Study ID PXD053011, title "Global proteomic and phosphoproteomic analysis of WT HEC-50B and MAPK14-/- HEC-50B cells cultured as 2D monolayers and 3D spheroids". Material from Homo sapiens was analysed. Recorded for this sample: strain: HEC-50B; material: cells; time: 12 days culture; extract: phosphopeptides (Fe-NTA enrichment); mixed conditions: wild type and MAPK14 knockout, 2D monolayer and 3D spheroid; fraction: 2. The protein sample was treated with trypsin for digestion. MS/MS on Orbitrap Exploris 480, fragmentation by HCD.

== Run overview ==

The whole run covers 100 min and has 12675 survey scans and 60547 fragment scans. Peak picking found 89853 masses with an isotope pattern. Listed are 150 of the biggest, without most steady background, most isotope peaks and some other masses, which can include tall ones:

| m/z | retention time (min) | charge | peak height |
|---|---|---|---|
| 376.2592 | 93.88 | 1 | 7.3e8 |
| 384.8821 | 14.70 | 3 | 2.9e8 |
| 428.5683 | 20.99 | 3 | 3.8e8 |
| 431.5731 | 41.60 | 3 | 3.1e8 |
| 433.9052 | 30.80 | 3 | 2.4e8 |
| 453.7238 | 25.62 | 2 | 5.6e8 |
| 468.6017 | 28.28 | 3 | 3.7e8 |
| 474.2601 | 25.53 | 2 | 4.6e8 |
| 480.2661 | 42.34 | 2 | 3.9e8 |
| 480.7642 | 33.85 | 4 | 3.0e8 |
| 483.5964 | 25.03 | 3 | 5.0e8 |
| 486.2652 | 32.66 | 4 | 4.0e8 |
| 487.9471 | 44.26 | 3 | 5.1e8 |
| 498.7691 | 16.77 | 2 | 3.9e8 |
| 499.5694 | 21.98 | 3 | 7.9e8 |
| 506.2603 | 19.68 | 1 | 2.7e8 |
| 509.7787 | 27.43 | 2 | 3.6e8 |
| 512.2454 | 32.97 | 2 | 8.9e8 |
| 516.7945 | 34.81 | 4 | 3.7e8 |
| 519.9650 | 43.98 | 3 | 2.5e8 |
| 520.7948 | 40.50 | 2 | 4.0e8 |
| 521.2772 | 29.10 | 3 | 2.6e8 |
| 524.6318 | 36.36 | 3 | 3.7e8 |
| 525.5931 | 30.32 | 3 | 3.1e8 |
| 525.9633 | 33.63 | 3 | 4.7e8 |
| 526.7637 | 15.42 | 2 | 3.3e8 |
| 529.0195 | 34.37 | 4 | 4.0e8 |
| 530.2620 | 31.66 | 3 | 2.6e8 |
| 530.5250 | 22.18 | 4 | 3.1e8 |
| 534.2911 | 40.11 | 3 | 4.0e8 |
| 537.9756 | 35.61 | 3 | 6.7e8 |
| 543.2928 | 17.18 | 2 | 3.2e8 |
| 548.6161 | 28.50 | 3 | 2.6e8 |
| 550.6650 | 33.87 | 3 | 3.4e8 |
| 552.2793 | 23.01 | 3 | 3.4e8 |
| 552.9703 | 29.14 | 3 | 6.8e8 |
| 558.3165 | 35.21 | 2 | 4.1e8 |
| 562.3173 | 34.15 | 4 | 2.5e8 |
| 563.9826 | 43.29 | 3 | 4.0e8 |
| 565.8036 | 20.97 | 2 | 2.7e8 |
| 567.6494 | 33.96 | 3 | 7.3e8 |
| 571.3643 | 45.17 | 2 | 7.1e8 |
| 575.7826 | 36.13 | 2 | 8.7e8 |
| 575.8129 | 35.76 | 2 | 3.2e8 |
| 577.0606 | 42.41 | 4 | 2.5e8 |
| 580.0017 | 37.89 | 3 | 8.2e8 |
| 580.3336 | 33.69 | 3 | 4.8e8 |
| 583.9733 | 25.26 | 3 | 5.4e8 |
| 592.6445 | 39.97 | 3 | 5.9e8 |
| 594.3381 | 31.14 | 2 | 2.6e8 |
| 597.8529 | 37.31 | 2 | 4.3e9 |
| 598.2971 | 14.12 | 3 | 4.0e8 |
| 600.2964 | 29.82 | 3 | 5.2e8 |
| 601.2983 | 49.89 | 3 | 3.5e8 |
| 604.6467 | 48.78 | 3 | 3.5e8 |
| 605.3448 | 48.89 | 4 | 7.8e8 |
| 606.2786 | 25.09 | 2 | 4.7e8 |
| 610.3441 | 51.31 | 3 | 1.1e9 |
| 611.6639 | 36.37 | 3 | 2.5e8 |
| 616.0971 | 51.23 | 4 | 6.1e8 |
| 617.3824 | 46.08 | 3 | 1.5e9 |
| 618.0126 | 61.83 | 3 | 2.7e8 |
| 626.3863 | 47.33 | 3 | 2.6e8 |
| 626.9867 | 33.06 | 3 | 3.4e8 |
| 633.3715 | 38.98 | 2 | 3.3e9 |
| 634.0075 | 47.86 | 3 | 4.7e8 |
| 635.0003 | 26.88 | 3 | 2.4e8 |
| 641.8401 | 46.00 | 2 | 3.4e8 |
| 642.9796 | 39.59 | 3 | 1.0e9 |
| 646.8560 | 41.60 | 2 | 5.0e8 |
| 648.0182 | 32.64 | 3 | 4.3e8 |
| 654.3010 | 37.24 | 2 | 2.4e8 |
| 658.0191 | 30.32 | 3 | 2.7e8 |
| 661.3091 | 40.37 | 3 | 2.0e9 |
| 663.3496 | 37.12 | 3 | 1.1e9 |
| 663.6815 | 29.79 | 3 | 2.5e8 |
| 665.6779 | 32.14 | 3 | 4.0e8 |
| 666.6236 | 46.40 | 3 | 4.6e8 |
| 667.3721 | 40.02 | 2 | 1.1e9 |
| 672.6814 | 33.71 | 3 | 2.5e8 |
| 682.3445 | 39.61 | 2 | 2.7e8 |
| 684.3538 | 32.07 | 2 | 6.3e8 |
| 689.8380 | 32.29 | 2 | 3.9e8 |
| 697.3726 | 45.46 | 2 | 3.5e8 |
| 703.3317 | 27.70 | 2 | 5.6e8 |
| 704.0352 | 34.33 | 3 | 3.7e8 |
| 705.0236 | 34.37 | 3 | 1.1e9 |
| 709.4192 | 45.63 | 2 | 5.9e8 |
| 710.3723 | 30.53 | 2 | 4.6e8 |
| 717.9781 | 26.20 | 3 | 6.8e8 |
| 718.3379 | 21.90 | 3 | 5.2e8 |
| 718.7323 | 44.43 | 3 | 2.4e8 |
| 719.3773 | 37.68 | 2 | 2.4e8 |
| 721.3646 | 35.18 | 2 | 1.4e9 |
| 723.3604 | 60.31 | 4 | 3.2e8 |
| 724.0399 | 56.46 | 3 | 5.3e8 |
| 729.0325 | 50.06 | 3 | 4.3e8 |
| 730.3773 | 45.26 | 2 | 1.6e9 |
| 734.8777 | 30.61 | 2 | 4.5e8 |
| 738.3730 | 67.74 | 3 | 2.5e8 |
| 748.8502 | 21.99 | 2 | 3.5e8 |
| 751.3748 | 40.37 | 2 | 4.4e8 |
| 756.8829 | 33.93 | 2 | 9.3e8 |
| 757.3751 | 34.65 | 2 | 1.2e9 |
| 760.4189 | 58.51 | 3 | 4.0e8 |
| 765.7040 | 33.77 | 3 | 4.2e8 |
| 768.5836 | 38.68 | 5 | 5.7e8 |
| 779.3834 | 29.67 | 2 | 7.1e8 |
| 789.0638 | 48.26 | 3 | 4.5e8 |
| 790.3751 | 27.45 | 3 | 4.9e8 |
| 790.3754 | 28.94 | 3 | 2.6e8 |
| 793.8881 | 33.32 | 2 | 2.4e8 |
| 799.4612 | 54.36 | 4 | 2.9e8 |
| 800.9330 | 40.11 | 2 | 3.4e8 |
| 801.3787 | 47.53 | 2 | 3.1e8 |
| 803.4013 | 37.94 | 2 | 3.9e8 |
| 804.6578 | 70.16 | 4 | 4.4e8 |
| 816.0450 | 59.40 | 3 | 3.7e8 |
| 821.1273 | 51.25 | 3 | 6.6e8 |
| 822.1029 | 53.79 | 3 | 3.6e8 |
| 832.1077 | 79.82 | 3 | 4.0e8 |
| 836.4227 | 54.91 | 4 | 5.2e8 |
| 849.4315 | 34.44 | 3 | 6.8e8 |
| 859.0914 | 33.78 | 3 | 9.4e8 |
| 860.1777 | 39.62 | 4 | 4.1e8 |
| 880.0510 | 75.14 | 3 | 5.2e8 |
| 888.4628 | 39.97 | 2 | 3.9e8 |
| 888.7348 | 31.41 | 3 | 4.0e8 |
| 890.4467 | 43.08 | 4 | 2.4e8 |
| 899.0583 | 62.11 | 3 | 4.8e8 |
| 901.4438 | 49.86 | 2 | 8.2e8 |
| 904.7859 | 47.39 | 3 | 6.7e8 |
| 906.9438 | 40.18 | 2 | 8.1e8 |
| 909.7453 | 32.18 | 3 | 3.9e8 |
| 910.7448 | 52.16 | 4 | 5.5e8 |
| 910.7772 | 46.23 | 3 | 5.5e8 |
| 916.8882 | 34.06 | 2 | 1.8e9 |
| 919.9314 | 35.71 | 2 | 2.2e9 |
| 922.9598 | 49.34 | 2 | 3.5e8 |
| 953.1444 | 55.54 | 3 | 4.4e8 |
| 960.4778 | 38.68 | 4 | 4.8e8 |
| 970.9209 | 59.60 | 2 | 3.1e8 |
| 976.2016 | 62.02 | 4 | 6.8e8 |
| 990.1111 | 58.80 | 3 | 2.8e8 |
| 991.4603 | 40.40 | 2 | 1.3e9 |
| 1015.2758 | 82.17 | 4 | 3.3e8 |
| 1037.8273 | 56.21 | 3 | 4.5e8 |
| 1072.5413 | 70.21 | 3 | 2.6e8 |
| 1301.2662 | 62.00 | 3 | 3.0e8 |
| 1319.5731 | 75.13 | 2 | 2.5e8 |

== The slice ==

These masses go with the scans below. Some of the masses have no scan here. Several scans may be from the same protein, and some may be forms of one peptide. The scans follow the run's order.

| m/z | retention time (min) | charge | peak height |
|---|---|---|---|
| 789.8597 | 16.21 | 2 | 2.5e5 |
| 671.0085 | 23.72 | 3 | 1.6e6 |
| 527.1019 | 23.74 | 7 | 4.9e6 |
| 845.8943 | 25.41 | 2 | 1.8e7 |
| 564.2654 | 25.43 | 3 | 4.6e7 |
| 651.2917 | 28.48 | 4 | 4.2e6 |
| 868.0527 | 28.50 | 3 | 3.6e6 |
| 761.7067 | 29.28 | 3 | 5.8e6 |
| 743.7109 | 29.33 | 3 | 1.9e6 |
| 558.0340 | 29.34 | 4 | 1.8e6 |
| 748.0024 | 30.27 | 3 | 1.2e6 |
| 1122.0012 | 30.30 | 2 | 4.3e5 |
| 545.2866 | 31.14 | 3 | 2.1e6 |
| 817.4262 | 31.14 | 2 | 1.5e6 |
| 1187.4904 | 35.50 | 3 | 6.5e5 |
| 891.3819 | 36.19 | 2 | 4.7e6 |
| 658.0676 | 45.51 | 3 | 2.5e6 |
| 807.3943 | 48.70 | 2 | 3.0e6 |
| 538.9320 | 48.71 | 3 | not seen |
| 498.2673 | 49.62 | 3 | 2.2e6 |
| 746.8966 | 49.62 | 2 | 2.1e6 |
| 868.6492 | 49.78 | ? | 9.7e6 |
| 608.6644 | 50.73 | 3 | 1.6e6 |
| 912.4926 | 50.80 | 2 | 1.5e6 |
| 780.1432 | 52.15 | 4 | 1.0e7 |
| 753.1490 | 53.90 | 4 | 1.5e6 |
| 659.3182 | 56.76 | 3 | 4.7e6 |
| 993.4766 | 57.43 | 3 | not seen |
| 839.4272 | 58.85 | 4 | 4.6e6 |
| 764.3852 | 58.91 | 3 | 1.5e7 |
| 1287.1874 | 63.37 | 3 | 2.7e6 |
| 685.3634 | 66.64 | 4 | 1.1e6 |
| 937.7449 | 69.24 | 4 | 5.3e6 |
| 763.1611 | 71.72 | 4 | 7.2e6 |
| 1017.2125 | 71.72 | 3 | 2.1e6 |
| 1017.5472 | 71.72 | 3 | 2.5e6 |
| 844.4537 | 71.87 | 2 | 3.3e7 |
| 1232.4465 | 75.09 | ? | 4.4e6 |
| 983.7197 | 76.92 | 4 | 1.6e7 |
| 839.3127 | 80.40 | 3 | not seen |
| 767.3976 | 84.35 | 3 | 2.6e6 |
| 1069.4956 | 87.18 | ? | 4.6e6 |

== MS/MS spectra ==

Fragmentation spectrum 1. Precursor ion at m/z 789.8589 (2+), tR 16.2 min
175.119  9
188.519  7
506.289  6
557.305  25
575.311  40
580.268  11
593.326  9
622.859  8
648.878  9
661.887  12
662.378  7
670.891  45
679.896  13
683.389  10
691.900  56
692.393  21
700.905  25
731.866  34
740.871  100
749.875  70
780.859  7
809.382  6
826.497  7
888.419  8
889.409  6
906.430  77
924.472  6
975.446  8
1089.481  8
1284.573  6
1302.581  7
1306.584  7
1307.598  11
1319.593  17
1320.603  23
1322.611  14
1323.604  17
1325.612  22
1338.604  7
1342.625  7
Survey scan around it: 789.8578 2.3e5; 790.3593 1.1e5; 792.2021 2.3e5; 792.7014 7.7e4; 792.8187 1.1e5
Identified fragments: 175.119 -> y1 | 580.268 -> y6 | 809.382 -> y9 | 906.430 -> y10 | 506.289 -> b2 | 888.419 -> y10-H2O | 889.409 -> y10-NH3 | 975.446 -> y11-H3PO4 | 1089.481 -> y12-H3PO4 | 575.311 -> b3-H3PO4 | 740.871 -> precursor-H3PO4++ | 780.859 -> precursor-H2O++
Suggested sequence: (tmtpro)-SNS(ph)PGTASSGSSR, confident
From: Zinc finger C2HC domain-containing protein 1A (ZC2HC1A, Q96GY0)

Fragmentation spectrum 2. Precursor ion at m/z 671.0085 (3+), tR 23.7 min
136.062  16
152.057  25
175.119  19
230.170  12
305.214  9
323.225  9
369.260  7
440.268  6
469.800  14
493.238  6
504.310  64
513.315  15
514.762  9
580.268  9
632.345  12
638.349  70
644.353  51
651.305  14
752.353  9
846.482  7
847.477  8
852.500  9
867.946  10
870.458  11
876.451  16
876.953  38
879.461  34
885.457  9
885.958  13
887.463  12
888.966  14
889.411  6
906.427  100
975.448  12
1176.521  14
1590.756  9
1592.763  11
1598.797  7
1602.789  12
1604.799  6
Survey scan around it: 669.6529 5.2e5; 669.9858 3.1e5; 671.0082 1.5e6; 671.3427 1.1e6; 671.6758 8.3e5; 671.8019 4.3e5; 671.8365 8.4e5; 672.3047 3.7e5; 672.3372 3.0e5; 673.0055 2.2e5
Relative to scan 1, this peptide measures about 432.30 Da heavier. Shared peaks include scan 1's y1, y6 and y10.
Identified fragments: 175.119 -> y1 | 493.238 -> y5 | 580.268 -> y6 | 651.305 -> y7 | 752.353 -> y8 | 906.427 -> y10 | 369.260 -> b1++ | 469.800 -> b3++ | 975.448 -> y11-H3PO4 | 1176.521 -> y13-H3PO4 | 504.310 -> b4-H3PO4++ | 638.349 -> precursor-H3PO4+++ | 305.214 -> cleaved tag
Suggested sequence: (tmtpro)-K(tmtpro)SNS(ph)PGTASSGSSR, confident
From: Zinc finger C2HC domain-containing protein 1A (ZC2HC1A, Q96GY0)

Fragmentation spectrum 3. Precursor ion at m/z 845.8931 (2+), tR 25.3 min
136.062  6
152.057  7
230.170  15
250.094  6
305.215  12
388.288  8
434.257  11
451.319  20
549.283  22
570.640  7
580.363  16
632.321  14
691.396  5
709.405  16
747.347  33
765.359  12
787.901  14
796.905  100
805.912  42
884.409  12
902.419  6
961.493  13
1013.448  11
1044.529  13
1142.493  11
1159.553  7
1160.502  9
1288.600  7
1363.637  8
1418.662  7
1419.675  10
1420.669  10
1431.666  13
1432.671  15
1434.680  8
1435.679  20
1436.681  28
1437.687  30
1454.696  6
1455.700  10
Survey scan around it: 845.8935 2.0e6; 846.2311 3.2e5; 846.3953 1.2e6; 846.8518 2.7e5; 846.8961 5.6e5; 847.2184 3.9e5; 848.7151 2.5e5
Identified fragments: 451.319 -> y1 | 580.363 -> y2 | 709.405 -> y3 | 961.493 -> y5 | 434.257 -> b1 | 549.283 -> b2 | 691.396 -> y3-H2O | 1044.529 -> y6-H3PO4 | 1159.553 -> y7-H3PO4 | 632.321 -> b3-H3PO4 | 747.347 -> b4-H3PO4 | 884.409 -> b5-H3PO4 | 1013.448 -> b6-H3PO4 | 796.905 -> precursor-H3PO4++ | 305.215 -> cleaved tag
Suggested sequence: (tmtpro)-EDT(ph)DHEEK(tmtpro), confident
From: PC4 and SFRS1-interacting protein (PSIP1, O75475)

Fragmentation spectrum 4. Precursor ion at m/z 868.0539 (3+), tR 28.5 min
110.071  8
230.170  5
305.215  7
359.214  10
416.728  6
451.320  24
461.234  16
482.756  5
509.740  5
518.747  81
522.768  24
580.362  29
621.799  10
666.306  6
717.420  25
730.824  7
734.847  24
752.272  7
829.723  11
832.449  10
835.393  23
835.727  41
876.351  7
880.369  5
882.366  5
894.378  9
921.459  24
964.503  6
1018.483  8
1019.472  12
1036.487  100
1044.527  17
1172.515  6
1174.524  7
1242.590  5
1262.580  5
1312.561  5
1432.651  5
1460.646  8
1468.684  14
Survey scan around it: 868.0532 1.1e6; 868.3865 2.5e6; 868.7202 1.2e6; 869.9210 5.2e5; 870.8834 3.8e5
Identified fragments: 451.320 -> y1 | 580.362 -> y2 | 717.420 -> y3 | 359.214 -> y3++ | 832.449 -> y4 | 416.728 -> y4++ | 1044.527 -> y6 | 522.768 -> y6++ | 921.459 -> b5 | 461.234 -> b5++ | 1036.487 -> b6 | 518.747 -> b6++ | 1262.580 -> b8 | 1242.590 -> y8-H3PO4 | 621.799 -> y8-H3PO4++ | 1468.684 -> y10-H3PO4 | 734.847 -> y10-H3PO4++ | 1018.483 -> b6-H2O | 509.740 -> b6-H2O++ | 666.306 -> b9-H3PO4++ | 1460.646 -> b10-H3PO4 | 730.824 -> b10-H3PO4++ | 894.378 -> b13-H3PO4++ | 835.393 -> precursor-H3PO4+++ | 110.071 -> imm H | 305.215 -> cleaved tag | 835.727 -> precursor-H3PO4+++ 13C
Suggested sequence: (tmtpro)-RESEDDPES(ph)EPDDHEK(tmtpro), confident
From: Intron Large complex component GCFC2 (GCFC2, P16383)

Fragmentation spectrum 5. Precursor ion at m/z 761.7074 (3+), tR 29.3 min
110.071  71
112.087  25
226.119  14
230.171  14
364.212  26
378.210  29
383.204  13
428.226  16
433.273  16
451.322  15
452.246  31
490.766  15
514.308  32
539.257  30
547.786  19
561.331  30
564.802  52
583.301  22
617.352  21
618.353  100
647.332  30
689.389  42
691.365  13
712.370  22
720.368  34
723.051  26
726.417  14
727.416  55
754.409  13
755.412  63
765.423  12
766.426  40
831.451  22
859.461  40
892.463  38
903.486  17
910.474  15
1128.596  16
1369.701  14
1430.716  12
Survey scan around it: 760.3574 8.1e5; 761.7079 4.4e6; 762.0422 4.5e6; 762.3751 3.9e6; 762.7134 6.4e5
Identified fragments: 451.322 -> y1 | 766.426 -> y4 | 903.486 -> y5 | 452.246 -> y5++ | 1128.596 -> y7 | 564.802 -> y7++ | 433.273 -> b2 | 561.331 -> b4 | 618.353 -> b5 | 689.389 -> b6 | 859.461 -> b8-H3PO4 | 226.119 -> internal PQ | 110.071 -> imm H
Suggested sequence: (tmtpro)-GAAGGAST(ph)PTPQHGEEK(tmtpro), possible; or (tmtpro)-GAAGGASTPT(ph)PQHGEEK(tmtpro), unlikely; or (tmtpro)-GAAGGAS(ph)TPTPQHGEEK(tmtpro), unlikely
From: Leucine zipper putative tumor suppressor 3 (LZTS3, O60299)

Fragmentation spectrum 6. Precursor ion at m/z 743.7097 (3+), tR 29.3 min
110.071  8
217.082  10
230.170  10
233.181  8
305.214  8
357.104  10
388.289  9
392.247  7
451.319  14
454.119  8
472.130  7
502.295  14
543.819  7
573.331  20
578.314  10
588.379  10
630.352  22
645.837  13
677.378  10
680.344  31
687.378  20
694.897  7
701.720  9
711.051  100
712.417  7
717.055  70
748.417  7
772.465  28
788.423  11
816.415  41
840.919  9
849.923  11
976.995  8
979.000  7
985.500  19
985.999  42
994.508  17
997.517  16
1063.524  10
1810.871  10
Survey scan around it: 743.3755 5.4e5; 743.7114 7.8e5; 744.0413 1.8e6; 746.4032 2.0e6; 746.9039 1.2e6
Identified fragments: 451.319 -> y1 | 588.379 -> y2 | 772.465 -> y4 | 392.247 -> b1 | 578.314 -> b3 | 677.378 -> b4 | 748.417 -> b5 | 1063.524 -> b8 | 645.837 -> b10++ | 680.344 -> b11-H3PO4++ | 840.919 -> b14-H3PO4++ | 711.051 -> precursor-H3PO4+++ | 110.071 -> imm H | 305.214 -> cleaved tag
Suggested sequence: (tmtpro)-SGEVAEGEARS(ph)PSHK(tmtpro), confident
From: E3 SUMO-protein ligase CBX4 (CBX4, O00257)

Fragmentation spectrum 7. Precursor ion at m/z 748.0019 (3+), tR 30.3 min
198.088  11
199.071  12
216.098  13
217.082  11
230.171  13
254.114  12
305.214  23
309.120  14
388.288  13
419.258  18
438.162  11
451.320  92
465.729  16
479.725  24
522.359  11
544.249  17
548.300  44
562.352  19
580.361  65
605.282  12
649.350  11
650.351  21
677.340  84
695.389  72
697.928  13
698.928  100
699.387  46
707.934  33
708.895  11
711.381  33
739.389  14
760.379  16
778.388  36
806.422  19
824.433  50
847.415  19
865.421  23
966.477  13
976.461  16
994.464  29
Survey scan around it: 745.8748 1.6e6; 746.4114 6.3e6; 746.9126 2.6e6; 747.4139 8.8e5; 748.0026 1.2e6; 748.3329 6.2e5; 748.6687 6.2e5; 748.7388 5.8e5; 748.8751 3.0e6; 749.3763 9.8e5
Identified fragments: 451.320 -> y1 | 580.361 -> y2 | 695.389 -> y3 | 824.433 -> y4 | 419.258 -> b1 | 548.300 -> b2 | 677.340 -> b3 | 778.388 -> b4 | 865.421 -> b5 | 994.464 -> b6 | 562.352 -> y2-H2O | 806.422 -> y4-H2O | 760.379 -> b4-H2O | 847.415 -> b5-H2O | 976.461 -> b6-H2O | 649.350 -> a3 | 199.071 -> internal SE-H2O | 217.082 -> internal SE | 305.214 -> cleaved tag
Suggested sequence: (tmtpro)-NEETSEES(ph)QEDEK(tmtpro), confident
From: Intron Large complex component GCFC2 (GCFC2, P16383)

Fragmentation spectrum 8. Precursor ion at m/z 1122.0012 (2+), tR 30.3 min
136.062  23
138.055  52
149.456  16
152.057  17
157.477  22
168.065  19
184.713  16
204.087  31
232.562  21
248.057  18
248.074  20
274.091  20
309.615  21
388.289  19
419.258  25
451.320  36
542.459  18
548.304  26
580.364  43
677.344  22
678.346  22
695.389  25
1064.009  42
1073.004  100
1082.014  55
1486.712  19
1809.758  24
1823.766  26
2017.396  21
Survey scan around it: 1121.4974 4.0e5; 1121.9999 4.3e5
Identified fragments: 451.320 -> y1 | 580.364 -> y2 | 695.389 -> y3 | 419.258 -> b1 | 548.304 -> b2 | 677.344 -> b3 | 678.346 -> b3 13C
Suggested sequence: (tmtpro)-NEETSEES(ph)QEDEK(tmtpro) with an M+1 precursor, unlikely; or (tmtpro)-NEETS(ph)EESQEDEK(tmtpro) with an M+1 precursor, unlikely; or (tmtpro)-NEET(ph)SEESQEDEK(tmtpro) with an M+1 precursor, unlikely
From: Intron Large complex component GCFC2 (GCFC2, P16383)

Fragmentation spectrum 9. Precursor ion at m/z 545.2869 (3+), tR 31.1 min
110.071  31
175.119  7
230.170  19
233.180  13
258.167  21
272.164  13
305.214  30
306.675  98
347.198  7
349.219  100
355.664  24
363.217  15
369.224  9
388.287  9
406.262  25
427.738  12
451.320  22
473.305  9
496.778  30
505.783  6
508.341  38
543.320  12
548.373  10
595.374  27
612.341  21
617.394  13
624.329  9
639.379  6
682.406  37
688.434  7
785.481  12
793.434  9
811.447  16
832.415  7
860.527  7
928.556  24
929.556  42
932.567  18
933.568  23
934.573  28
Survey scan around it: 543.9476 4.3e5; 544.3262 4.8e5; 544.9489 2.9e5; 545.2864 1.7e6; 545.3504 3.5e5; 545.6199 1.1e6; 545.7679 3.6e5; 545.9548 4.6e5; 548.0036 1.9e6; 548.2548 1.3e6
Identified fragments: 451.320 -> y1 | 508.341 -> y2 | 595.374 -> y3 | 682.406 -> y4 | 811.447 -> y5 | 406.262 -> b1 | 543.320 -> b2 | 272.164 -> b2++ | 355.664 -> b3++ | 793.434 -> y5-H2O | 612.341 -> b3-H3PO4 | 306.675 -> b3-H3PO4++ | 363.217 -> b4-H3PO4++ | 427.738 -> b5-H3PO4++ | 110.071 -> imm H | 305.214 -> cleaved tag
Suggested sequence: (tmtpro)-THS(ph)IESSGK(tmtpro), confident
From: Dual specificity mitogen-activated protein kinase kinase 4 (MAP2K4, P45985)

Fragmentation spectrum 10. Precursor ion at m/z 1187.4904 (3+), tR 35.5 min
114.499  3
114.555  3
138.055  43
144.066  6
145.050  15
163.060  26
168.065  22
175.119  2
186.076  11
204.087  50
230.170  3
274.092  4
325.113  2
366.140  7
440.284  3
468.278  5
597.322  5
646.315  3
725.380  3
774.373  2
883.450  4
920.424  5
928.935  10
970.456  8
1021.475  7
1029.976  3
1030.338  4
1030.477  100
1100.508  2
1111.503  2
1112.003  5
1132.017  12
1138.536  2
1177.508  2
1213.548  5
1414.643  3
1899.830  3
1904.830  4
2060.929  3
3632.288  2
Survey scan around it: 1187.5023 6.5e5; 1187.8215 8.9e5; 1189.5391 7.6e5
Identified fragments: 175.119 -> y1 | 468.278 -> b1 | 597.322 -> b2 | 725.380 -> b3 | 883.450 -> b5 | 1100.508 -> b7 | 1414.643 -> b9 | 440.284 -> a1 | 138.055 -> HexNAc fragment | 144.066 -> HexNAc fragment | 168.065 -> HexNAc-2H2O | 186.076 -> HexNAc-H2O | 204.087 -> HexNAc | 366.140 -> HexHexNAc | 928.935 -> Y0++ | 1030.477 -> Y1++ | 1132.017 -> Y2++
Suggested sequence: (tmtpro)-YEQGTGC(cam)WQGPN(HexNAc2Hex8)R with an M+1 precursor, probable
From: Glucosidase 2 subunit beta (PRKCSH, P14314)

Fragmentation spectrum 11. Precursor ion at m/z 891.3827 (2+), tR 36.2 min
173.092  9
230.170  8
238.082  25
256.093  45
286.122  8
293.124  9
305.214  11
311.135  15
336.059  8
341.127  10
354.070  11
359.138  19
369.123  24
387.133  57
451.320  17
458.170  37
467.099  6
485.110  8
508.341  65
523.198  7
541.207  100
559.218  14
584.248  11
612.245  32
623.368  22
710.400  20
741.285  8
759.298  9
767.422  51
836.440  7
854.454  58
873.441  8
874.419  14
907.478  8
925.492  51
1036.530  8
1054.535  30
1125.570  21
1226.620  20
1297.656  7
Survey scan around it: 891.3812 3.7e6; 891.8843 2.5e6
Identified fragments: 451.320 -> y1 | 508.341 -> y2 | 623.368 -> y3 | 710.400 -> y4 | 767.422 -> y5 | 854.454 -> y6 | 925.492 -> y7 | 1054.535 -> y8 | 1125.570 -> y9 | 1226.620 -> y10 | 1297.656 -> y11 | 354.070 -> b3 | 485.110 -> b4 | 836.440 -> y6-H2O | 907.478 -> y7-H2O | 1036.530 -> y8-H2O | 256.093 -> b3-H3PO4 | 336.059 -> b3-H2O | 387.133 -> b4-H3PO4 | 467.099 -> b4-H2O | 458.170 -> b5-H3PO4 | 559.218 -> b6-H3PO4 | 759.298 -> b8-H3PO4 | 173.092 -> internal AT | 305.214 -> cleaved tag
Suggested sequence: (ac)-S(ph)GSMATAEASGSDGK(tmtpro), likely; or (ac)-SGS(ph)MATAEASGSDGK(tmtpro), unlikely
From: Cytochrome b5 type B (CYB5B, O43169)

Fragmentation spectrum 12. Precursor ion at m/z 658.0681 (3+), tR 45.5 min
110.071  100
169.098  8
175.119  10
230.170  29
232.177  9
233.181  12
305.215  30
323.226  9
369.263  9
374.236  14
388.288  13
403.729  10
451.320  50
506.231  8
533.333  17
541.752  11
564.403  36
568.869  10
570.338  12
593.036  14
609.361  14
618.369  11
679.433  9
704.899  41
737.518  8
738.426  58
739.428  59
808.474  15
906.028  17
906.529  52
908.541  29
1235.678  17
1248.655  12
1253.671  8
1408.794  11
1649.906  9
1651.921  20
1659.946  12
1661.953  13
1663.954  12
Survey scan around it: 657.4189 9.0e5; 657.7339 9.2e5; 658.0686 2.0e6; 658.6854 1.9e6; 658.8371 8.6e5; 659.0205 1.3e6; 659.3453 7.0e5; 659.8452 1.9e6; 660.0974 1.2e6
Identified fragments: 451.320 -> y1 | 564.403 -> y2 | 679.433 -> y3 | 1235.678 -> y8 | 737.518 -> b1 | 369.263 -> b1++ | 1408.794 -> b7 | 704.899 -> b7++ | 110.071 -> imm H | 305.215 -> cleaved tag
Suggested sequence: (tmtpro)-K(tmtpro)AGQHYDLK(tmtpro), possible
From: Transcription factor SPT20 homolog (SUPT20H, Q8NEM7), if the peptide is right

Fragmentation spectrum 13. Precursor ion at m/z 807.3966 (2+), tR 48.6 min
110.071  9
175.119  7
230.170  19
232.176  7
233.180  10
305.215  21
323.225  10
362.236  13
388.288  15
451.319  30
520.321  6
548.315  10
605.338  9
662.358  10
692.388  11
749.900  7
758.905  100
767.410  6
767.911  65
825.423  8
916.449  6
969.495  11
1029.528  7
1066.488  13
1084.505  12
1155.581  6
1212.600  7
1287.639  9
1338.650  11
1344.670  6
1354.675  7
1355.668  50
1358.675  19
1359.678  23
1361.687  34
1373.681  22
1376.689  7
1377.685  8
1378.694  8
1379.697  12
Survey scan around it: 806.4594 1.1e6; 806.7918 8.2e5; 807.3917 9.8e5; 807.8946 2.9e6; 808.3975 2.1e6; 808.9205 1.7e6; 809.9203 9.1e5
Identified fragments: 175.119 -> y1 | 362.236 -> b1 | 305.215 -> cleaved tag
Suggested sequence: (tmtpro)-GGS(ph)LGLGGGGGMGPR, possible
From: Ephrin-B3 (EFNB3, Q15768), if the peptide is right

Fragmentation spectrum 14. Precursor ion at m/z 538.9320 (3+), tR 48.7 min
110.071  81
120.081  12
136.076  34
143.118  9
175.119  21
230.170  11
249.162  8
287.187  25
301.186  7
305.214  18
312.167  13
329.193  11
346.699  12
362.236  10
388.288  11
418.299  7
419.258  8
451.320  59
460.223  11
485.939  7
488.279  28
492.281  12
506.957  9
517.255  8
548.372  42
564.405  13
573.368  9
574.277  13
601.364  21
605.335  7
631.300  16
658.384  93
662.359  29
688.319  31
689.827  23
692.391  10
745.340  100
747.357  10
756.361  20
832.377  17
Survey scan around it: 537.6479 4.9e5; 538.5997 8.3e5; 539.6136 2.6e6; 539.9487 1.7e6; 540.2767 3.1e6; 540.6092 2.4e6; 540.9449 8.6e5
Identified fragments: 175.119 -> y1 | 329.193 -> y3 | 517.255 -> y5 | 574.277 -> y6 | 631.300 -> y7 | 688.319 -> y8 | 745.340 -> y9 | 362.236 -> b1 | 419.258 -> b2 | 756.361 -> b5 | 312.167 -> y3-NH3 | 488.279 -> b3-H3PO4 | 601.364 -> b4-H3PO4 | 658.384 -> b5-H3PO4 | 305.214 -> cleaved tag
Suggested sequence: (tmtpro)-GGS(ph)LGLGGGGGMGPR with an M+1 precursor, confident
From: Ephrin-B3 (EFNB3, Q15768)

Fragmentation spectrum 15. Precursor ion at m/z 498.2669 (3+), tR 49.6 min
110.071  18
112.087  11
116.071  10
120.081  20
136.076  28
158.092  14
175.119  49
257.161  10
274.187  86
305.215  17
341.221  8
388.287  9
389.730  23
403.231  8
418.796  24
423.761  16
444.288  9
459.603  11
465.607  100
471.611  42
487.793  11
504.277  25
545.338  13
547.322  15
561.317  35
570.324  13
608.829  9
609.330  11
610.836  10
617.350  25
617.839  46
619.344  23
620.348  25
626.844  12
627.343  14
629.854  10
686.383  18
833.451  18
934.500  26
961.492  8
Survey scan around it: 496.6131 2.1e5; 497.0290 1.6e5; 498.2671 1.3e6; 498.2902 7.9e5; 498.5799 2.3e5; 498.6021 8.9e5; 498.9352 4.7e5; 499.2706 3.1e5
Identified fragments: 175.119 -> y1 | 274.187 -> y2 | 403.231 -> y3 | 504.277 -> y4 | 158.092 -> y1-NH3 | 257.161 -> y2-NH3 | 686.383 -> y6-H3PO4 | 833.451 -> y7-H3PO4 | 934.500 -> y8-H3PO4 | 545.338 -> b2-NH3 | 389.730 -> b4-H3PO4++ | 561.317 -> b7-H3PO4++ | 465.607 -> precursor-H3PO4+++ | 112.087 -> imm R-NH3 | 120.081 -> imm F | 305.215 -> cleaved tag
Suggested sequence: (tmtpro)-RTFS(ph)LTEVR, confident
From: Chromosome-associated kinesin KIF4A (KIF4A, O95239)

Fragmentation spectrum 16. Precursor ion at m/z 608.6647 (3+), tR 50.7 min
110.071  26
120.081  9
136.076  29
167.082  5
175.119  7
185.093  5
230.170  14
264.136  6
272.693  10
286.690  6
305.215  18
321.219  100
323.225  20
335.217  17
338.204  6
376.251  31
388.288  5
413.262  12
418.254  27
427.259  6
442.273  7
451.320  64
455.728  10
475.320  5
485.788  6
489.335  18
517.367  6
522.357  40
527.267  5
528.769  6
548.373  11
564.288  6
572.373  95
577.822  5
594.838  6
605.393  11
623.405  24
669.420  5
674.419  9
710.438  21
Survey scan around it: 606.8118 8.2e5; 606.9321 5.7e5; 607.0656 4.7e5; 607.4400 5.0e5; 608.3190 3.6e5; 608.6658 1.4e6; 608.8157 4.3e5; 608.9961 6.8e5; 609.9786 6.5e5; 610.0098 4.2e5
Identified fragments: 451.320 -> y1 | 522.357 -> y2 | 623.405 -> y3 | 710.438 -> y4 | 577.822 -> y8++ | 376.251 -> b1 | 489.335 -> b2 | 605.393 -> y3-H2O | 572.373 -> b3-H3PO4 | 669.420 -> b4-H3PO4 | 167.082 -> internal PS-H2O | 185.093 -> internal PS | 136.076 -> imm Y | 305.215 -> cleaved tag
Suggested sequence: (tmtpro)-ALT(ph)PPSYSTAK(tmtpro), confident
From: Fidgetin (FIGN, Q5HY92)

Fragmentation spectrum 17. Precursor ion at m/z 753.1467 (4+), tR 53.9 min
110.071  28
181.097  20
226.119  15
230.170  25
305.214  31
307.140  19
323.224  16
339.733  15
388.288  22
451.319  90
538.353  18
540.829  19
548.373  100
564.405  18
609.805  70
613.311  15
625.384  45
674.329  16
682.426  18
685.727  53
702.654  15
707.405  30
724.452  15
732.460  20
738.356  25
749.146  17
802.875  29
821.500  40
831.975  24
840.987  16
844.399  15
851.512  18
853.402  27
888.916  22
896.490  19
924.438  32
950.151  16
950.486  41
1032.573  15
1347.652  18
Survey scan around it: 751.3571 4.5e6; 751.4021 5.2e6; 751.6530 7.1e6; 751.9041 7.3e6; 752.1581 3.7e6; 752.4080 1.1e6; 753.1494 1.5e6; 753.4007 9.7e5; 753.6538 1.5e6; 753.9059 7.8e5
Identified fragments: 451.319 -> y1 | 339.733 -> y3++ | 831.975 -> y12++ | 896.490 -> y13++ | 609.805 -> b7++ | 1347.652 -> b8 | 674.329 -> b8++ | 738.356 -> b9++ | 802.875 -> b10++ | 853.402 -> b11++ | 888.916 -> b12++ | 924.438 -> b13++ | 844.399 -> b11-H2O++ | 305.214 -> cleaved tag
Suggested sequence: (tmtpro)-RQQQEEDEQETAALLEEARK(tmtpro), probable
From: Splicing factor YJU2 (YJU2, Q9BW85)

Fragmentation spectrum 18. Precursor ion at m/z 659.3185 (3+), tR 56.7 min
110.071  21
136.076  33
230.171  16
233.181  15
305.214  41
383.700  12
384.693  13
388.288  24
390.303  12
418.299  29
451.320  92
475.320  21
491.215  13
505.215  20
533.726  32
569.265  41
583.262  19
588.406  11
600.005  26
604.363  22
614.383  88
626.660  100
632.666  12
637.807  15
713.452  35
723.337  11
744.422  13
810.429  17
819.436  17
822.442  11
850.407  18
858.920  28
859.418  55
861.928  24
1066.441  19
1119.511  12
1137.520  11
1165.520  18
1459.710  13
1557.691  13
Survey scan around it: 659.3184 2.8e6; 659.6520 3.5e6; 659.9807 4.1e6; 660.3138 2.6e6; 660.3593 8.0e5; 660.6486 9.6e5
Identified fragments: -
Suggested sequence: unidentified

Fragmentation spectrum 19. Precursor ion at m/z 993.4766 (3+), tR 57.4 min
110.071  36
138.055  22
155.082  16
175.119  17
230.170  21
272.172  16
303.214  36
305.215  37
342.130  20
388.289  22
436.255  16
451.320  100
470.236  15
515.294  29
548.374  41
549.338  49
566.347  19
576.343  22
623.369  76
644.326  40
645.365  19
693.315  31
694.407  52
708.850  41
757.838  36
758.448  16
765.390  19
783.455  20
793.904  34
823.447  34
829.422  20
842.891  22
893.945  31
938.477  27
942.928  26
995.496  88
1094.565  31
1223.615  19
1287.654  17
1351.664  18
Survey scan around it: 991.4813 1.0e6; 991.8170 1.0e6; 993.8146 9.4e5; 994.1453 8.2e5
Identified fragments: 451.320 -> y1 | 566.347 -> y2 | 623.369 -> y3 | 694.407 -> y4 | 823.447 -> y5 | 938.477 -> y6 | 995.496 -> y7 | 1094.565 -> y8 | 1223.615 -> y9 | 1351.664 -> y11 | 576.343 -> b2 | 693.315 -> b9++ | 757.838 -> b10++ | 842.891 -> b12++ | 942.928 -> b14++ | 645.365 -> b3-H2O | 758.448 -> b4-H2O | 1287.654 -> b9-H3PO4 | 644.326 -> b9-H3PO4++ | 708.850 -> b10-H3PO4++ | 765.390 -> b11-H3PO4++ | 793.904 -> b12-H3PO4++ | 829.422 -> b13-H3PO4++ | 893.945 -> b14-H3PO4++ | 342.130 -> internal PED | 305.215 -> cleaved tag
Suggested sequence: (tmtpro)-RDSLTS(ph)PEDELGAEVGDEAGDK(tmtpro), likely; or (tmtpro)-RDS(ph)LTSPEDELGAEVGDEAGDK(tmtpro), unlikely; or (tmtpro)-RDSLT(ph)SPEDELGAEVGDEAGDK(tmtpro), unlikely
From: Protein FAM171A2 (FAM171A2, A8MVW0)

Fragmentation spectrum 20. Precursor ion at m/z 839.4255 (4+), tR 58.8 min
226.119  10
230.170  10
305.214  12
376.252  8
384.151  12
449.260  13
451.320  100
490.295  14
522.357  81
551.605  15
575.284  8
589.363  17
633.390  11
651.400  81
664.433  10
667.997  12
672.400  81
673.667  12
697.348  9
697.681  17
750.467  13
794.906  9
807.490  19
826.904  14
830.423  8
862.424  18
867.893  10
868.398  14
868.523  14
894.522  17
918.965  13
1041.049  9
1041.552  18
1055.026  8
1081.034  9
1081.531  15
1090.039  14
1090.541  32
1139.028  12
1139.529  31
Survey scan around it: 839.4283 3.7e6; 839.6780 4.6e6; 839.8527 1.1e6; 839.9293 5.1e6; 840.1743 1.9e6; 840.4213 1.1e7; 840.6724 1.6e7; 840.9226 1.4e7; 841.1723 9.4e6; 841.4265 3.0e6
Identified fragments: 451.320 -> y1 | 522.357 -> y2 | 651.400 -> y3 | 750.467 -> y4 | 807.490 -> y5 | 894.522 -> y6 | 376.252 -> b1 | 490.295 -> b2 | 589.363 -> b3 | 867.893 -> b12++ | 1139.028 -> b18++ | 633.390 -> y3-H2O | 672.400 -> b4-H3PO4 | 1090.039 -> b18-H3PO4++ | 226.119 -> internal PQ | 305.214 -> cleaved tag | 868.398 -> b12++ 13C | 1090.541 -> b18-H3PO4++ 13C | 1139.529 -> b18++ 13C
Suggested sequence: (tmtpro)-ANVT(ph)PQSSS(ph)ELRPTTTAALASGVEAK(tmtpro), unlikely; or (tmtpro)-ANVT(ph)PQSS(ph)SELRPTTTAALASGVEAK(tmtpro), unlikely; or (tmtpro)-ANVT(ph)PQS(ph)SSELRPTTTAALASGVEAK(tmtpro), unlikely
From: 1-phosphatidylinositol 4,5-bisphosphate phosphodiesterase beta-4 (PLCB4, Q15147), if the peptide is right

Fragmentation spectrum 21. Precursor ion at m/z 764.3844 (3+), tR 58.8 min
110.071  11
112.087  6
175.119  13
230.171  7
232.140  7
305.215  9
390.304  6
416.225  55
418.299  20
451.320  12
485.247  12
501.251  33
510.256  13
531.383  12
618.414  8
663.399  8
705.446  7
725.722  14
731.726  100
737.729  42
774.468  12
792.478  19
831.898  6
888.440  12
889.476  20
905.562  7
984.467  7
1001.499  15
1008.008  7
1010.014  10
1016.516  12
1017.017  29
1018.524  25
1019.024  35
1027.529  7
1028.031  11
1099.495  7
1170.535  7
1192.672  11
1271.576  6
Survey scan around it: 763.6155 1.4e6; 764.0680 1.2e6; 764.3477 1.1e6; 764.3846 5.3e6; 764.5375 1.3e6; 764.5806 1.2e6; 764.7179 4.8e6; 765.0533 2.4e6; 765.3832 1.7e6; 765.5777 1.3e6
Identified fragments: 175.119 -> y1 | 232.140 -> y2 | 416.225 -> y4 | 418.299 -> b1 | 531.383 -> b2 | 618.414 -> b3 | 705.446 -> b4 | 792.478 -> b5 | 905.562 -> b6 | 1192.672 -> b9 | 485.247 -> y5-H3PO4 | 1001.499 -> y9-H3PO4 | 501.251 -> y9-H3PO4++ | 831.898 -> y16-H3PO4++ | 888.440 -> y17-H3PO4++ | 774.468 -> b5-H2O | 889.476 -> b14-H3PO4++ | 390.304 -> a1 | 731.726 -> precursor-H3PO4+++ | 112.087 -> imm R-NH3 | 305.215 -> cleaved tag
Suggested sequence: (tmtpro)-LLSSSLTADC(cam)SLRS(ph)PSGR, confident
From: N-alpha-acetyltransferase 30 (NAA30, Q147X3)

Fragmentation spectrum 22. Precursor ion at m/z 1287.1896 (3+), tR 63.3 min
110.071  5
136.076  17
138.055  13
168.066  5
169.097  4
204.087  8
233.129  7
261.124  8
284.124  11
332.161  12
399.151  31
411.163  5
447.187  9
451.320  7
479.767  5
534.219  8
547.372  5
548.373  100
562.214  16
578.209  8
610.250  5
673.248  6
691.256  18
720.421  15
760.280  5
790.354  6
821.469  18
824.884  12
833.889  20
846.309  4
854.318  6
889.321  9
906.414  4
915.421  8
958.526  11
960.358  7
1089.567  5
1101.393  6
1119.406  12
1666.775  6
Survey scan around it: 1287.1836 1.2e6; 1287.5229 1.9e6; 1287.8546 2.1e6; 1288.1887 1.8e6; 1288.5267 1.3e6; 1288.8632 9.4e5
Identified fragments: 451.320 -> y1 | 548.373 -> y2 | 720.421 -> y4 | 821.469 -> y5 | 958.526 -> y6 | 479.767 -> y6++ | 1089.567 -> y7 | 1666.775 -> y12 | 833.889 -> y12++ | 915.421 -> y13++ | 691.256 -> b6 | 854.318 -> b7 | 824.884 -> y12-H2O++ | 906.414 -> y13-H2O++ | 673.248 -> b6-H2O | 169.097 -> internal PA | 233.129 -> internal YP-CO | 261.124 -> internal YP | 284.124 -> internal PAD | 332.161 -> internal YPA | 399.151 -> internal PADD | 411.163 -> internal HTGD | 447.187 -> internal YPAD | 562.214 -> internal PADDY | 578.209 -> internal PSDYD | 110.071 -> imm H | 136.076 -> imm Y
Suggested sequence: (ac)-SYPADDYES(ph)EAAYDPYAYPSDYDMHTGDPK(tmtpro), possible; or (ac)-SYPADDYESEAAY(ph)DPYAYPSDYDMHTGDPK(tmtpro), unlikely; or (ac)-SYPADDYESEAAYDPY(ph)AYPSDYDMHTGDPK(tmtpro), unlikely
From: Eukaryotic translation initiation factor 3 subunit L (EIF3L, Q9Y262)

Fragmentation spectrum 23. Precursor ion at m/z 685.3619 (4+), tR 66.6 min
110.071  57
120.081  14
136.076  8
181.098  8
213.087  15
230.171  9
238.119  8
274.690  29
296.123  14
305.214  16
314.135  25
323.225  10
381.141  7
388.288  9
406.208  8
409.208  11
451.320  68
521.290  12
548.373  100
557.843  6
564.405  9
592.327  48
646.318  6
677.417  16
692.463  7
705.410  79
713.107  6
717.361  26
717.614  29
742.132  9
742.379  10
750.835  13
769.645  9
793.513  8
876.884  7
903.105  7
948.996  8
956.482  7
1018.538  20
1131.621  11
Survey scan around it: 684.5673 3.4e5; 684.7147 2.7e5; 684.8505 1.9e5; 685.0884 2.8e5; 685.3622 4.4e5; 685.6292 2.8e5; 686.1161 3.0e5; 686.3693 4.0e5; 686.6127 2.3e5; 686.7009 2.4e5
Identified fragments: 451.320 -> y1 | 548.373 -> y2 | 274.690 -> y2++ | 677.417 -> y3 | 521.290 -> b2 | 592.327 -> b3 | 705.410 -> b4 | 1018.538 -> b7 | 1131.621 -> b8 | 213.087 -> internal PD | 296.123 -> internal PTD-H2O | 314.135 -> internal PTD | 305.214 -> cleaved tag
Suggested sequence: (tmtpro)-SEALPTDLPAPS(ph)APDLTEPK(tmtpro) with an M+1 precursor, likely; or (tmtpro)-SEALPTDLPAPSAPDLT(ph)EPK(tmtpro) with an M+1 precursor, unlikely
From: Glucosidase 2 subunit beta (PRKCSH, P14314)

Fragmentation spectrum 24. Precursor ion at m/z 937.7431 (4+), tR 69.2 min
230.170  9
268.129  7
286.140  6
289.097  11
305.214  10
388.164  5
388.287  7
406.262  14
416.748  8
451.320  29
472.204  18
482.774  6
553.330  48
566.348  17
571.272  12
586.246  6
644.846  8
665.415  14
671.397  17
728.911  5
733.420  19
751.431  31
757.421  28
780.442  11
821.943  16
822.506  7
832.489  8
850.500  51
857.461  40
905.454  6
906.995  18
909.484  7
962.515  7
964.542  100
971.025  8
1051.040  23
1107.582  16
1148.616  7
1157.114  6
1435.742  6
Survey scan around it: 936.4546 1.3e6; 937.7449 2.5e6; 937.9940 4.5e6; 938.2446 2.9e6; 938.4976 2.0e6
Identified fragments: 451.320 -> y1 | 566.348 -> y2 | 665.415 -> y3 | 780.442 -> y4 | 909.484 -> y5 | 671.397 -> y6++ | 728.911 -> y7++ | 757.421 -> y8++ | 821.943 -> y9++ | 857.461 -> y10++ | 906.995 -> y11++ | 971.025 -> y12++ | 1051.040 -> y13++ | 1107.582 -> y14++ | 1157.114 -> y15++ | 406.262 -> b1 | 553.330 -> b2 | 751.431 -> b4 | 850.500 -> b5 | 964.542 -> b6 | 1435.742 -> b11 | 962.515 -> y12-NH3++ | 733.420 -> b4-H2O | 832.489 -> b5-H2O | 822.506 -> a5 | 268.129 -> internal PST-H2O | 286.140 -> internal PST | 289.097 -> internal C(cam)Q | 388.164 -> internal C(cam)QV | 472.204 -> internal PSTGE | 571.272 -> internal PSTGEV | 305.214 -> cleaved tag
Suggested sequence: (tmtpro)-TFPTVNPSTGEVIC(cam)QVAEGDK(tmtpro)EDVDK(tmtpro), confident
From: Aldehyde dehydrogenase, mitochondrial (ALDH2, P05091)

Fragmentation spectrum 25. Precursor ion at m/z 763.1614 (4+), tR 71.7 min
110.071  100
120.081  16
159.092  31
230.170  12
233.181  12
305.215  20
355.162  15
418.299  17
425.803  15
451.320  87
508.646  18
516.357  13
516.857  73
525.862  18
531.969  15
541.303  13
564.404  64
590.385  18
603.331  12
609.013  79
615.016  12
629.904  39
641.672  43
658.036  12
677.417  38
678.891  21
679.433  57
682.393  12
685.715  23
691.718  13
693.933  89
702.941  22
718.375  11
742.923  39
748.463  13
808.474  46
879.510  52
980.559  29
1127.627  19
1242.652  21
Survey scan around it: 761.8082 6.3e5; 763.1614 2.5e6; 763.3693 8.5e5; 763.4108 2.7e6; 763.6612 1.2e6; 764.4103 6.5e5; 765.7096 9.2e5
Identified fragments: 451.320 -> y1 | 564.404 -> y2 | 679.433 -> y3 | 808.474 -> y4 | 879.510 -> y5 | 980.559 -> y6 | 1127.627 -> y7 | 1242.652 -> y8 | 418.299 -> b1 | 425.803 -> b2++ | 678.891 -> b6++ | 742.923 -> b7++ | 541.303 -> b8+++ | 603.331 -> b9+++ | 641.672 -> b10+++ | 516.857 -> b4-H3PO4++ | 629.904 -> b6-H3PO4++ | 693.933 -> b7-H3PO4++ | 355.162 -> internal PEQ | 110.071 -> imm H | 120.081 -> imm F | 159.092 -> imm W | 305.215 -> cleaved tag
Suggested sequence: (tmtpro)-LK(tmtpro)IS(ph)PEQHWDFTAEDLK(tmtpro), confident
From: Dual specificity mitogen-activated protein kinase kinase 4 (MAP2K4, P45985)

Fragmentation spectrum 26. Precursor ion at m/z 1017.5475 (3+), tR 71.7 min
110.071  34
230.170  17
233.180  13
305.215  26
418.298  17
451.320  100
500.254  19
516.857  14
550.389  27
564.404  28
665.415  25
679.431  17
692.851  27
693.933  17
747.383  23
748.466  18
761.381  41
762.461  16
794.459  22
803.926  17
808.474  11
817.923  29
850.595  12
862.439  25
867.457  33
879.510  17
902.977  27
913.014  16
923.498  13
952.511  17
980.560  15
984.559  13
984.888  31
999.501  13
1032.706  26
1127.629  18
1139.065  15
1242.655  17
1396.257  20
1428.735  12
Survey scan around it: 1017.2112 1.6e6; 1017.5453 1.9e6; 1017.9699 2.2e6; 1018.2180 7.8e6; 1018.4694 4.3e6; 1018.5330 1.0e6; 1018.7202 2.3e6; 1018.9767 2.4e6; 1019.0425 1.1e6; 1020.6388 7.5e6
Identified fragments: 451.320 -> y1 | 564.404 -> y2 | 679.431 -> y3 | 808.474 -> y4 | 879.510 -> y5 | 980.560 -> y6 | 1127.629 -> y7 | 1242.655 -> y8 | 1428.735 -> y9 | 418.298 -> b1 | 850.595 -> b2 | 1032.706 -> b4-H3PO4 | 516.857 -> b4-H3PO4++ | 693.933 -> b7-H3PO4++ | 762.461 -> b8-H3PO4++ | 913.014 -> b10-H3PO4++ | 984.559 -> precursor-H3PO4+++ | 110.071 -> imm H | 305.215 -> cleaved tag | 984.888 -> precursor-H3PO4+++ 13C
Suggested sequence: (tmtpro)-LK(tmtpro)IS(ph)PEQHWDFTAEDLK(tmtpro) with an M+1 precursor, confident
From: Dual specificity mitogen-activated protein kinase kinase 4 (MAP2K4, P45985)

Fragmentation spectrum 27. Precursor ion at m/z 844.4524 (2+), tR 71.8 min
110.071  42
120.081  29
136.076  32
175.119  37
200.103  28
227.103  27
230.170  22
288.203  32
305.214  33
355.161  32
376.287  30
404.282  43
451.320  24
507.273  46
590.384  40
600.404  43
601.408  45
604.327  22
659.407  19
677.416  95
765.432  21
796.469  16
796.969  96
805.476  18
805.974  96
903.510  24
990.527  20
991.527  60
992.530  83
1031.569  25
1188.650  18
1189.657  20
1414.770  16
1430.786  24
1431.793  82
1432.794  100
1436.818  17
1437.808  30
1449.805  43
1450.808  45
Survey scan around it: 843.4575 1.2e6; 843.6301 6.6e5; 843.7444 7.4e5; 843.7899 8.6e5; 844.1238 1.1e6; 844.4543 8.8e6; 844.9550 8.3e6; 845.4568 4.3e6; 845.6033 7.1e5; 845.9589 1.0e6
Identified fragments: 175.119 -> y1 | 288.203 -> y2 | 990.527 -> y8 | 404.282 -> b1 | 600.404 -> b3-H3PO4 | 376.287 -> a1 | 136.076 -> imm Y | 305.214 -> cleaved tag
Suggested sequence: (tmtpro)-VLT(ph)PELYAELR, probable
From: Creatine kinase B-type (CKB, P12277)

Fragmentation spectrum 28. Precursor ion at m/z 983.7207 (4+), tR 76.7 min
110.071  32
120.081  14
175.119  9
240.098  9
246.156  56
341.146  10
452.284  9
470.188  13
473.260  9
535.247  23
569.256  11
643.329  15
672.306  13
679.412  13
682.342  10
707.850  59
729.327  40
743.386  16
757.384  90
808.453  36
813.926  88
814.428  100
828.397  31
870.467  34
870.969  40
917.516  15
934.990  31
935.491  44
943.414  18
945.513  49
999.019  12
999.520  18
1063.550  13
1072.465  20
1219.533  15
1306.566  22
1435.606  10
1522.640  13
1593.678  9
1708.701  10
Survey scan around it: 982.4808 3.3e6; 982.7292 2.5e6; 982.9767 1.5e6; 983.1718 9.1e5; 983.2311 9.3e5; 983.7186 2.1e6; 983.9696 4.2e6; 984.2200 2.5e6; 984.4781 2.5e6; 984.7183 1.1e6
Identified fragments: 175.119 -> y1 | 246.156 -> y2 | 535.247 -> y5 | 672.306 -> y6 | 729.327 -> y7 | 828.397 -> y8 | 943.414 -> y9 | 1072.465 -> y10 | 1219.533 -> y11 | 1306.566 -> y12 | 1435.606 -> y13 | 1522.640 -> y14 | 1593.678 -> y15 | 1708.701 -> y16 | 452.284 -> b1 | 679.412 -> b3 | 808.453 -> b4 | 945.513 -> b5 | 473.260 -> b5++ | 643.329 -> b9++ | 707.850 -> b10++ | 757.384 -> b11++ | 813.926 -> b12++ | 870.467 -> b13++ | 934.990 -> b14++ | 999.019 -> b15++ | 917.516 -> a5 | 341.146 -> internal PGGE | 470.188 -> internal PGGEE | 569.256 -> internal PGGEEV | 110.071 -> imm H | 120.081 -> imm F | 814.428 -> b12++ 13C | 870.969 -> b13++ 13C | 935.491 -> b14++ 13C | 999.520 -> b15++ 13C
Suggested sequence: (tmtpro)-FLNEHPGGEEVLLEQAGVDASESFEDVGHSSDAR, confident
From: Cytochrome b5 type B (CYB5B, O43169)

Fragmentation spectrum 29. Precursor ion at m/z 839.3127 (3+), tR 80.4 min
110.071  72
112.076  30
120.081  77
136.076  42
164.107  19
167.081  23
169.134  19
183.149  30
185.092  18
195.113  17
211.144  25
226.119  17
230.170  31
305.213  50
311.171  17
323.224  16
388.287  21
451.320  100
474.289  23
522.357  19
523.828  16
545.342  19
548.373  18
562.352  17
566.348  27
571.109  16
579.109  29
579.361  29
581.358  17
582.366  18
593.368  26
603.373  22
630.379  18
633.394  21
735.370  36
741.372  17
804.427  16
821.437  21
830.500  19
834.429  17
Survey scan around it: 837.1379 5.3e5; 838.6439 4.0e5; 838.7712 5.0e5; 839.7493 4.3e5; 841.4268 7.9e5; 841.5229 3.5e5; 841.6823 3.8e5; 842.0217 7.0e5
Identified fragments: -
Suggested sequence: unassigned

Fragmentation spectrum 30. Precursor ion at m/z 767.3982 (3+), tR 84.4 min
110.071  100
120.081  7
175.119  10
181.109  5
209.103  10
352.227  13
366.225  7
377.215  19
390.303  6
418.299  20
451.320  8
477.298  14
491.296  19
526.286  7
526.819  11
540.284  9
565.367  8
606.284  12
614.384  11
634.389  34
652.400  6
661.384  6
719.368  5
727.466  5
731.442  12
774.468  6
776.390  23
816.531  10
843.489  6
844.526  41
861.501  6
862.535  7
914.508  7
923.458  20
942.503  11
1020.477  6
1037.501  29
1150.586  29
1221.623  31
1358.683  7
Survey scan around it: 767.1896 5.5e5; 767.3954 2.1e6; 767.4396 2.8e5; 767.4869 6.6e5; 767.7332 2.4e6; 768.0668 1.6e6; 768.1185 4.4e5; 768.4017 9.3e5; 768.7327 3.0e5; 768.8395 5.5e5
Identified fragments: 451.320 -> y1 | 942.503 -> y5 | 491.296 -> b1 | 1358.683 -> b5 | 634.389 -> y3-H3PO4 | 731.442 -> y4-H3PO4 | 366.225 -> y4-H3PO4++ | 844.526 -> y5-H3PO4 | 776.390 -> b7-NH3++ | 1150.586 -> precursor++
Suggested sequence: (tmtpro)-WC(cam)DC(cam)K(tmtpro)LPNS(ph)K(tmtpro), confident
From: TAR DNA-binding protein 43 (TARDBP, Q13148)
Likely also present: (tmtpro)-IDQISIEELDIIYK(tmtpro) (3+, m/z 767.45): 614.384 -> y2 | 661.384 -> b3 | 727.466 -> y3 | 774.468 -> b4 | 861.501 -> b5

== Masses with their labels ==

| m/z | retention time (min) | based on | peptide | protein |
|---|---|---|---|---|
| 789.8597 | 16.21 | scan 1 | (tmtpro)-SNS(ph)PGTASSGSSR | ZC2HC1A |
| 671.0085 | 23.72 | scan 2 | (tmtpro)-K(tmtpro)SNS(ph)PGTASSGSSR | ZC2HC1A |
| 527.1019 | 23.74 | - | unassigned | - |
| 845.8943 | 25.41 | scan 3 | (tmtpro)-EDT(ph)DHEEK(tmtpro) | PSIP1 |
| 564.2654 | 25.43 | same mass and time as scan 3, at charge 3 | (tmtpro)-EDT(ph)DHEEK(tmtpro) | PSIP1 |
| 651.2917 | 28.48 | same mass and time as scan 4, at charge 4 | (tmtpro)-RESEDDPES(ph)EPDDHEK(tmtpro) | GCFC2 |
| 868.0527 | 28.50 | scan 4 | (tmtpro)-RESEDDPES(ph)EPDDHEK(tmtpro) | GCFC2 |
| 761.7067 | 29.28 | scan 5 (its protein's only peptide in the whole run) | (tmtpro)-GAAGGAST(ph)PTPQHGEEK(tmtpro) (site uncertain) | LZTS3 (rests on one peptide) |
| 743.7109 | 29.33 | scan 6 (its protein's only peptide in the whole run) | (tmtpro)-SGEVAEGEARS(ph)PSHK(tmtpro) | CBX4 (rests on one peptide) |
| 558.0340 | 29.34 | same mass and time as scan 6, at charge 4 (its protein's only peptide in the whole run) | (tmtpro)-SGEVAEGEARS(ph)PSHK(tmtpro) | CBX4 (rests on one peptide) |
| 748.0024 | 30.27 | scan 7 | (tmtpro)-NEETSEES(ph)QEDEK(tmtpro) | GCFC2 |
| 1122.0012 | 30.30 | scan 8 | (tmtpro)-NEETSEES(ph)QEDEK(tmtpro) with an M+1 precursor (site uncertain) | GCFC2 |
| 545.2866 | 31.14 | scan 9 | (tmtpro)-THS(ph)IESSGK(tmtpro) | MAP2K4 |
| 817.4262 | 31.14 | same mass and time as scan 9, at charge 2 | (tmtpro)-THS(ph)IESSGK(tmtpro) | MAP2K4 |
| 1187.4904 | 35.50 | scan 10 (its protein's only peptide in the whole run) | (tmtpro)-YEQGTGC(cam)WQGPN(HexNAc2Hex8)R with an M+1 precursor | PRKCSH (rests on one peptide) |
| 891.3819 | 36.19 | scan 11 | (ac)-S(ph)GSMATAEASGSDGK(tmtpro) (site uncertain) | CYB5B |
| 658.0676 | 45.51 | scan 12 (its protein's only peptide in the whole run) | (tmtpro)-K(tmtpro)AGQHYDLK(tmtpro) (only a guess) | SUPT20H, if the peptide is right (rests on one peptide) |
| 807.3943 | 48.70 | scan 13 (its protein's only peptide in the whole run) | (tmtpro)-GGS(ph)LGLGGGGGMGPR (uncertain) | EFNB3, if the peptide is right (rests on one peptide) |
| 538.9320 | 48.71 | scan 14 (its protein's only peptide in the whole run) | (tmtpro)-GGS(ph)LGLGGGGGMGPR with an M+1 precursor | EFNB3 (rests on one peptide) |
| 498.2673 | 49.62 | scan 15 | (tmtpro)-RTFS(ph)LTEVR | KIF4A |
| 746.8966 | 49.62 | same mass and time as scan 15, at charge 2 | (tmtpro)-RTFS(ph)LTEVR | KIF4A |
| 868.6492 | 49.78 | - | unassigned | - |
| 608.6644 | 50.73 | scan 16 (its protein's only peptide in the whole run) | (tmtpro)-ALT(ph)PPSYSTAK(tmtpro) | FIGN (rests on one peptide) |
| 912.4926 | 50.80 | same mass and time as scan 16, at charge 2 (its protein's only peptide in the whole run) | (tmtpro)-ALT(ph)PPSYSTAK(tmtpro) | FIGN (rests on one peptide) |
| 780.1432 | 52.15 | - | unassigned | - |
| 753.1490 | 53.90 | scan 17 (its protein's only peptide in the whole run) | (tmtpro)-RQQQEEDEQETAALLEEARK(tmtpro) | YJU2 (rests on one peptide) |
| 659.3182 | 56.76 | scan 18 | unassigned | - |
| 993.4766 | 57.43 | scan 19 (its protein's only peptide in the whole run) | (tmtpro)-RDSLTS(ph)PEDELGAEVGDEAGDK(tmtpro) (site uncertain) | FAM171A2 (rests on one peptide) |
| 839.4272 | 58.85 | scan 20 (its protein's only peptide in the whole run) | (tmtpro)-ANVT(ph)PQSSS(ph)ELRPTTTAALASGVEAK(tmtpro) (only a guess) | PLCB4, if the peptide is right (rests on one peptide) |
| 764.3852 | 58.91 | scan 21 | (tmtpro)-LLSSSLTADC(cam)SLRS(ph)PSGR | NAA30 |
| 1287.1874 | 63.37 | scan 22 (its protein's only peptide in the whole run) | (ac)-SYPADDYES(ph)EAAYDPYAYPSDYDMHTGDPK(tmtpro) (site uncertain) | EIF3L (rests on one peptide) |
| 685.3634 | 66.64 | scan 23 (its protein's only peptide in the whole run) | (tmtpro)-SEALPTDLPAPS(ph)APDLTEPK(tmtpro) with an M+1 precursor (site uncertain) | PRKCSH (rests on one peptide) |
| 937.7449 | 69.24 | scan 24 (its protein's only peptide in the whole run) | (tmtpro)-TFPTVNPSTGEVIC(cam)QVAEGDK(tmtpro)EDVDK(tmtpro) | ALDH2 (rests on one peptide) |
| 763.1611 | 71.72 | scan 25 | (tmtpro)-LK(tmtpro)IS(ph)PEQHWDFTAEDLK(tmtpro) | MAP2K4 |
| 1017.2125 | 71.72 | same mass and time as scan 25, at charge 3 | (tmtpro)-LK(tmtpro)IS(ph)PEQHWDFTAEDLK(tmtpro) | MAP2K4 |
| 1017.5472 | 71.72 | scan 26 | (tmtpro)-LK(tmtpro)IS(ph)PEQHWDFTAEDLK(tmtpro) with an M+1 precursor | MAP2K4 |
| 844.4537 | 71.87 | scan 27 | (tmtpro)-VLT(ph)PELYAELR | CKB |
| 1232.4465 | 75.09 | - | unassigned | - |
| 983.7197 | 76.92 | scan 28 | (tmtpro)-FLNEHPGGEEVLLEQAGVDASESFEDVGHSSDAR | CYB5B |
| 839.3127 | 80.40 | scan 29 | unassigned | - |
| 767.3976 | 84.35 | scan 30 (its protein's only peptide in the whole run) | (tmtpro)-WC(cam)DC(cam)K(tmtpro)LPNS(ph)K(tmtpro) | TARDBP (rests on one peptide) |
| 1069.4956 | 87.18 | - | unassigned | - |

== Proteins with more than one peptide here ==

- Scans 1 and 2: 2 peptides of Zinc finger C2HC domain-containing protein 1A (ZC2HC1A, Q96GY0). These scans cover residues 176-189 of its 325 residues.
- Scans 4, 7 and 8: 2 peptides of Intron Large complex component GCFC2 (GCFC2, P16383). These scans cover residues 172-187 and 210-222 of its 781 residues.
- Scans 9, 25 and 26: 2 peptides of Dual specificity mitogen-activated protein kinase kinase 4 (MAP2K4, P45985). These scans cover residues 78-103 of its 399 residues.
- Scans 10 and 23: 2 peptides of Glucosidase 2 subunit beta (PRKCSH, P14314). These scans cover residues 282-301 and 465-477 of its 528 residues.
- Scans 11 and 28: 2 peptides of Cytochrome b5 type B (CYB5B, O43169). These scans cover residues 2-16 and 55-88 of its 150 residues.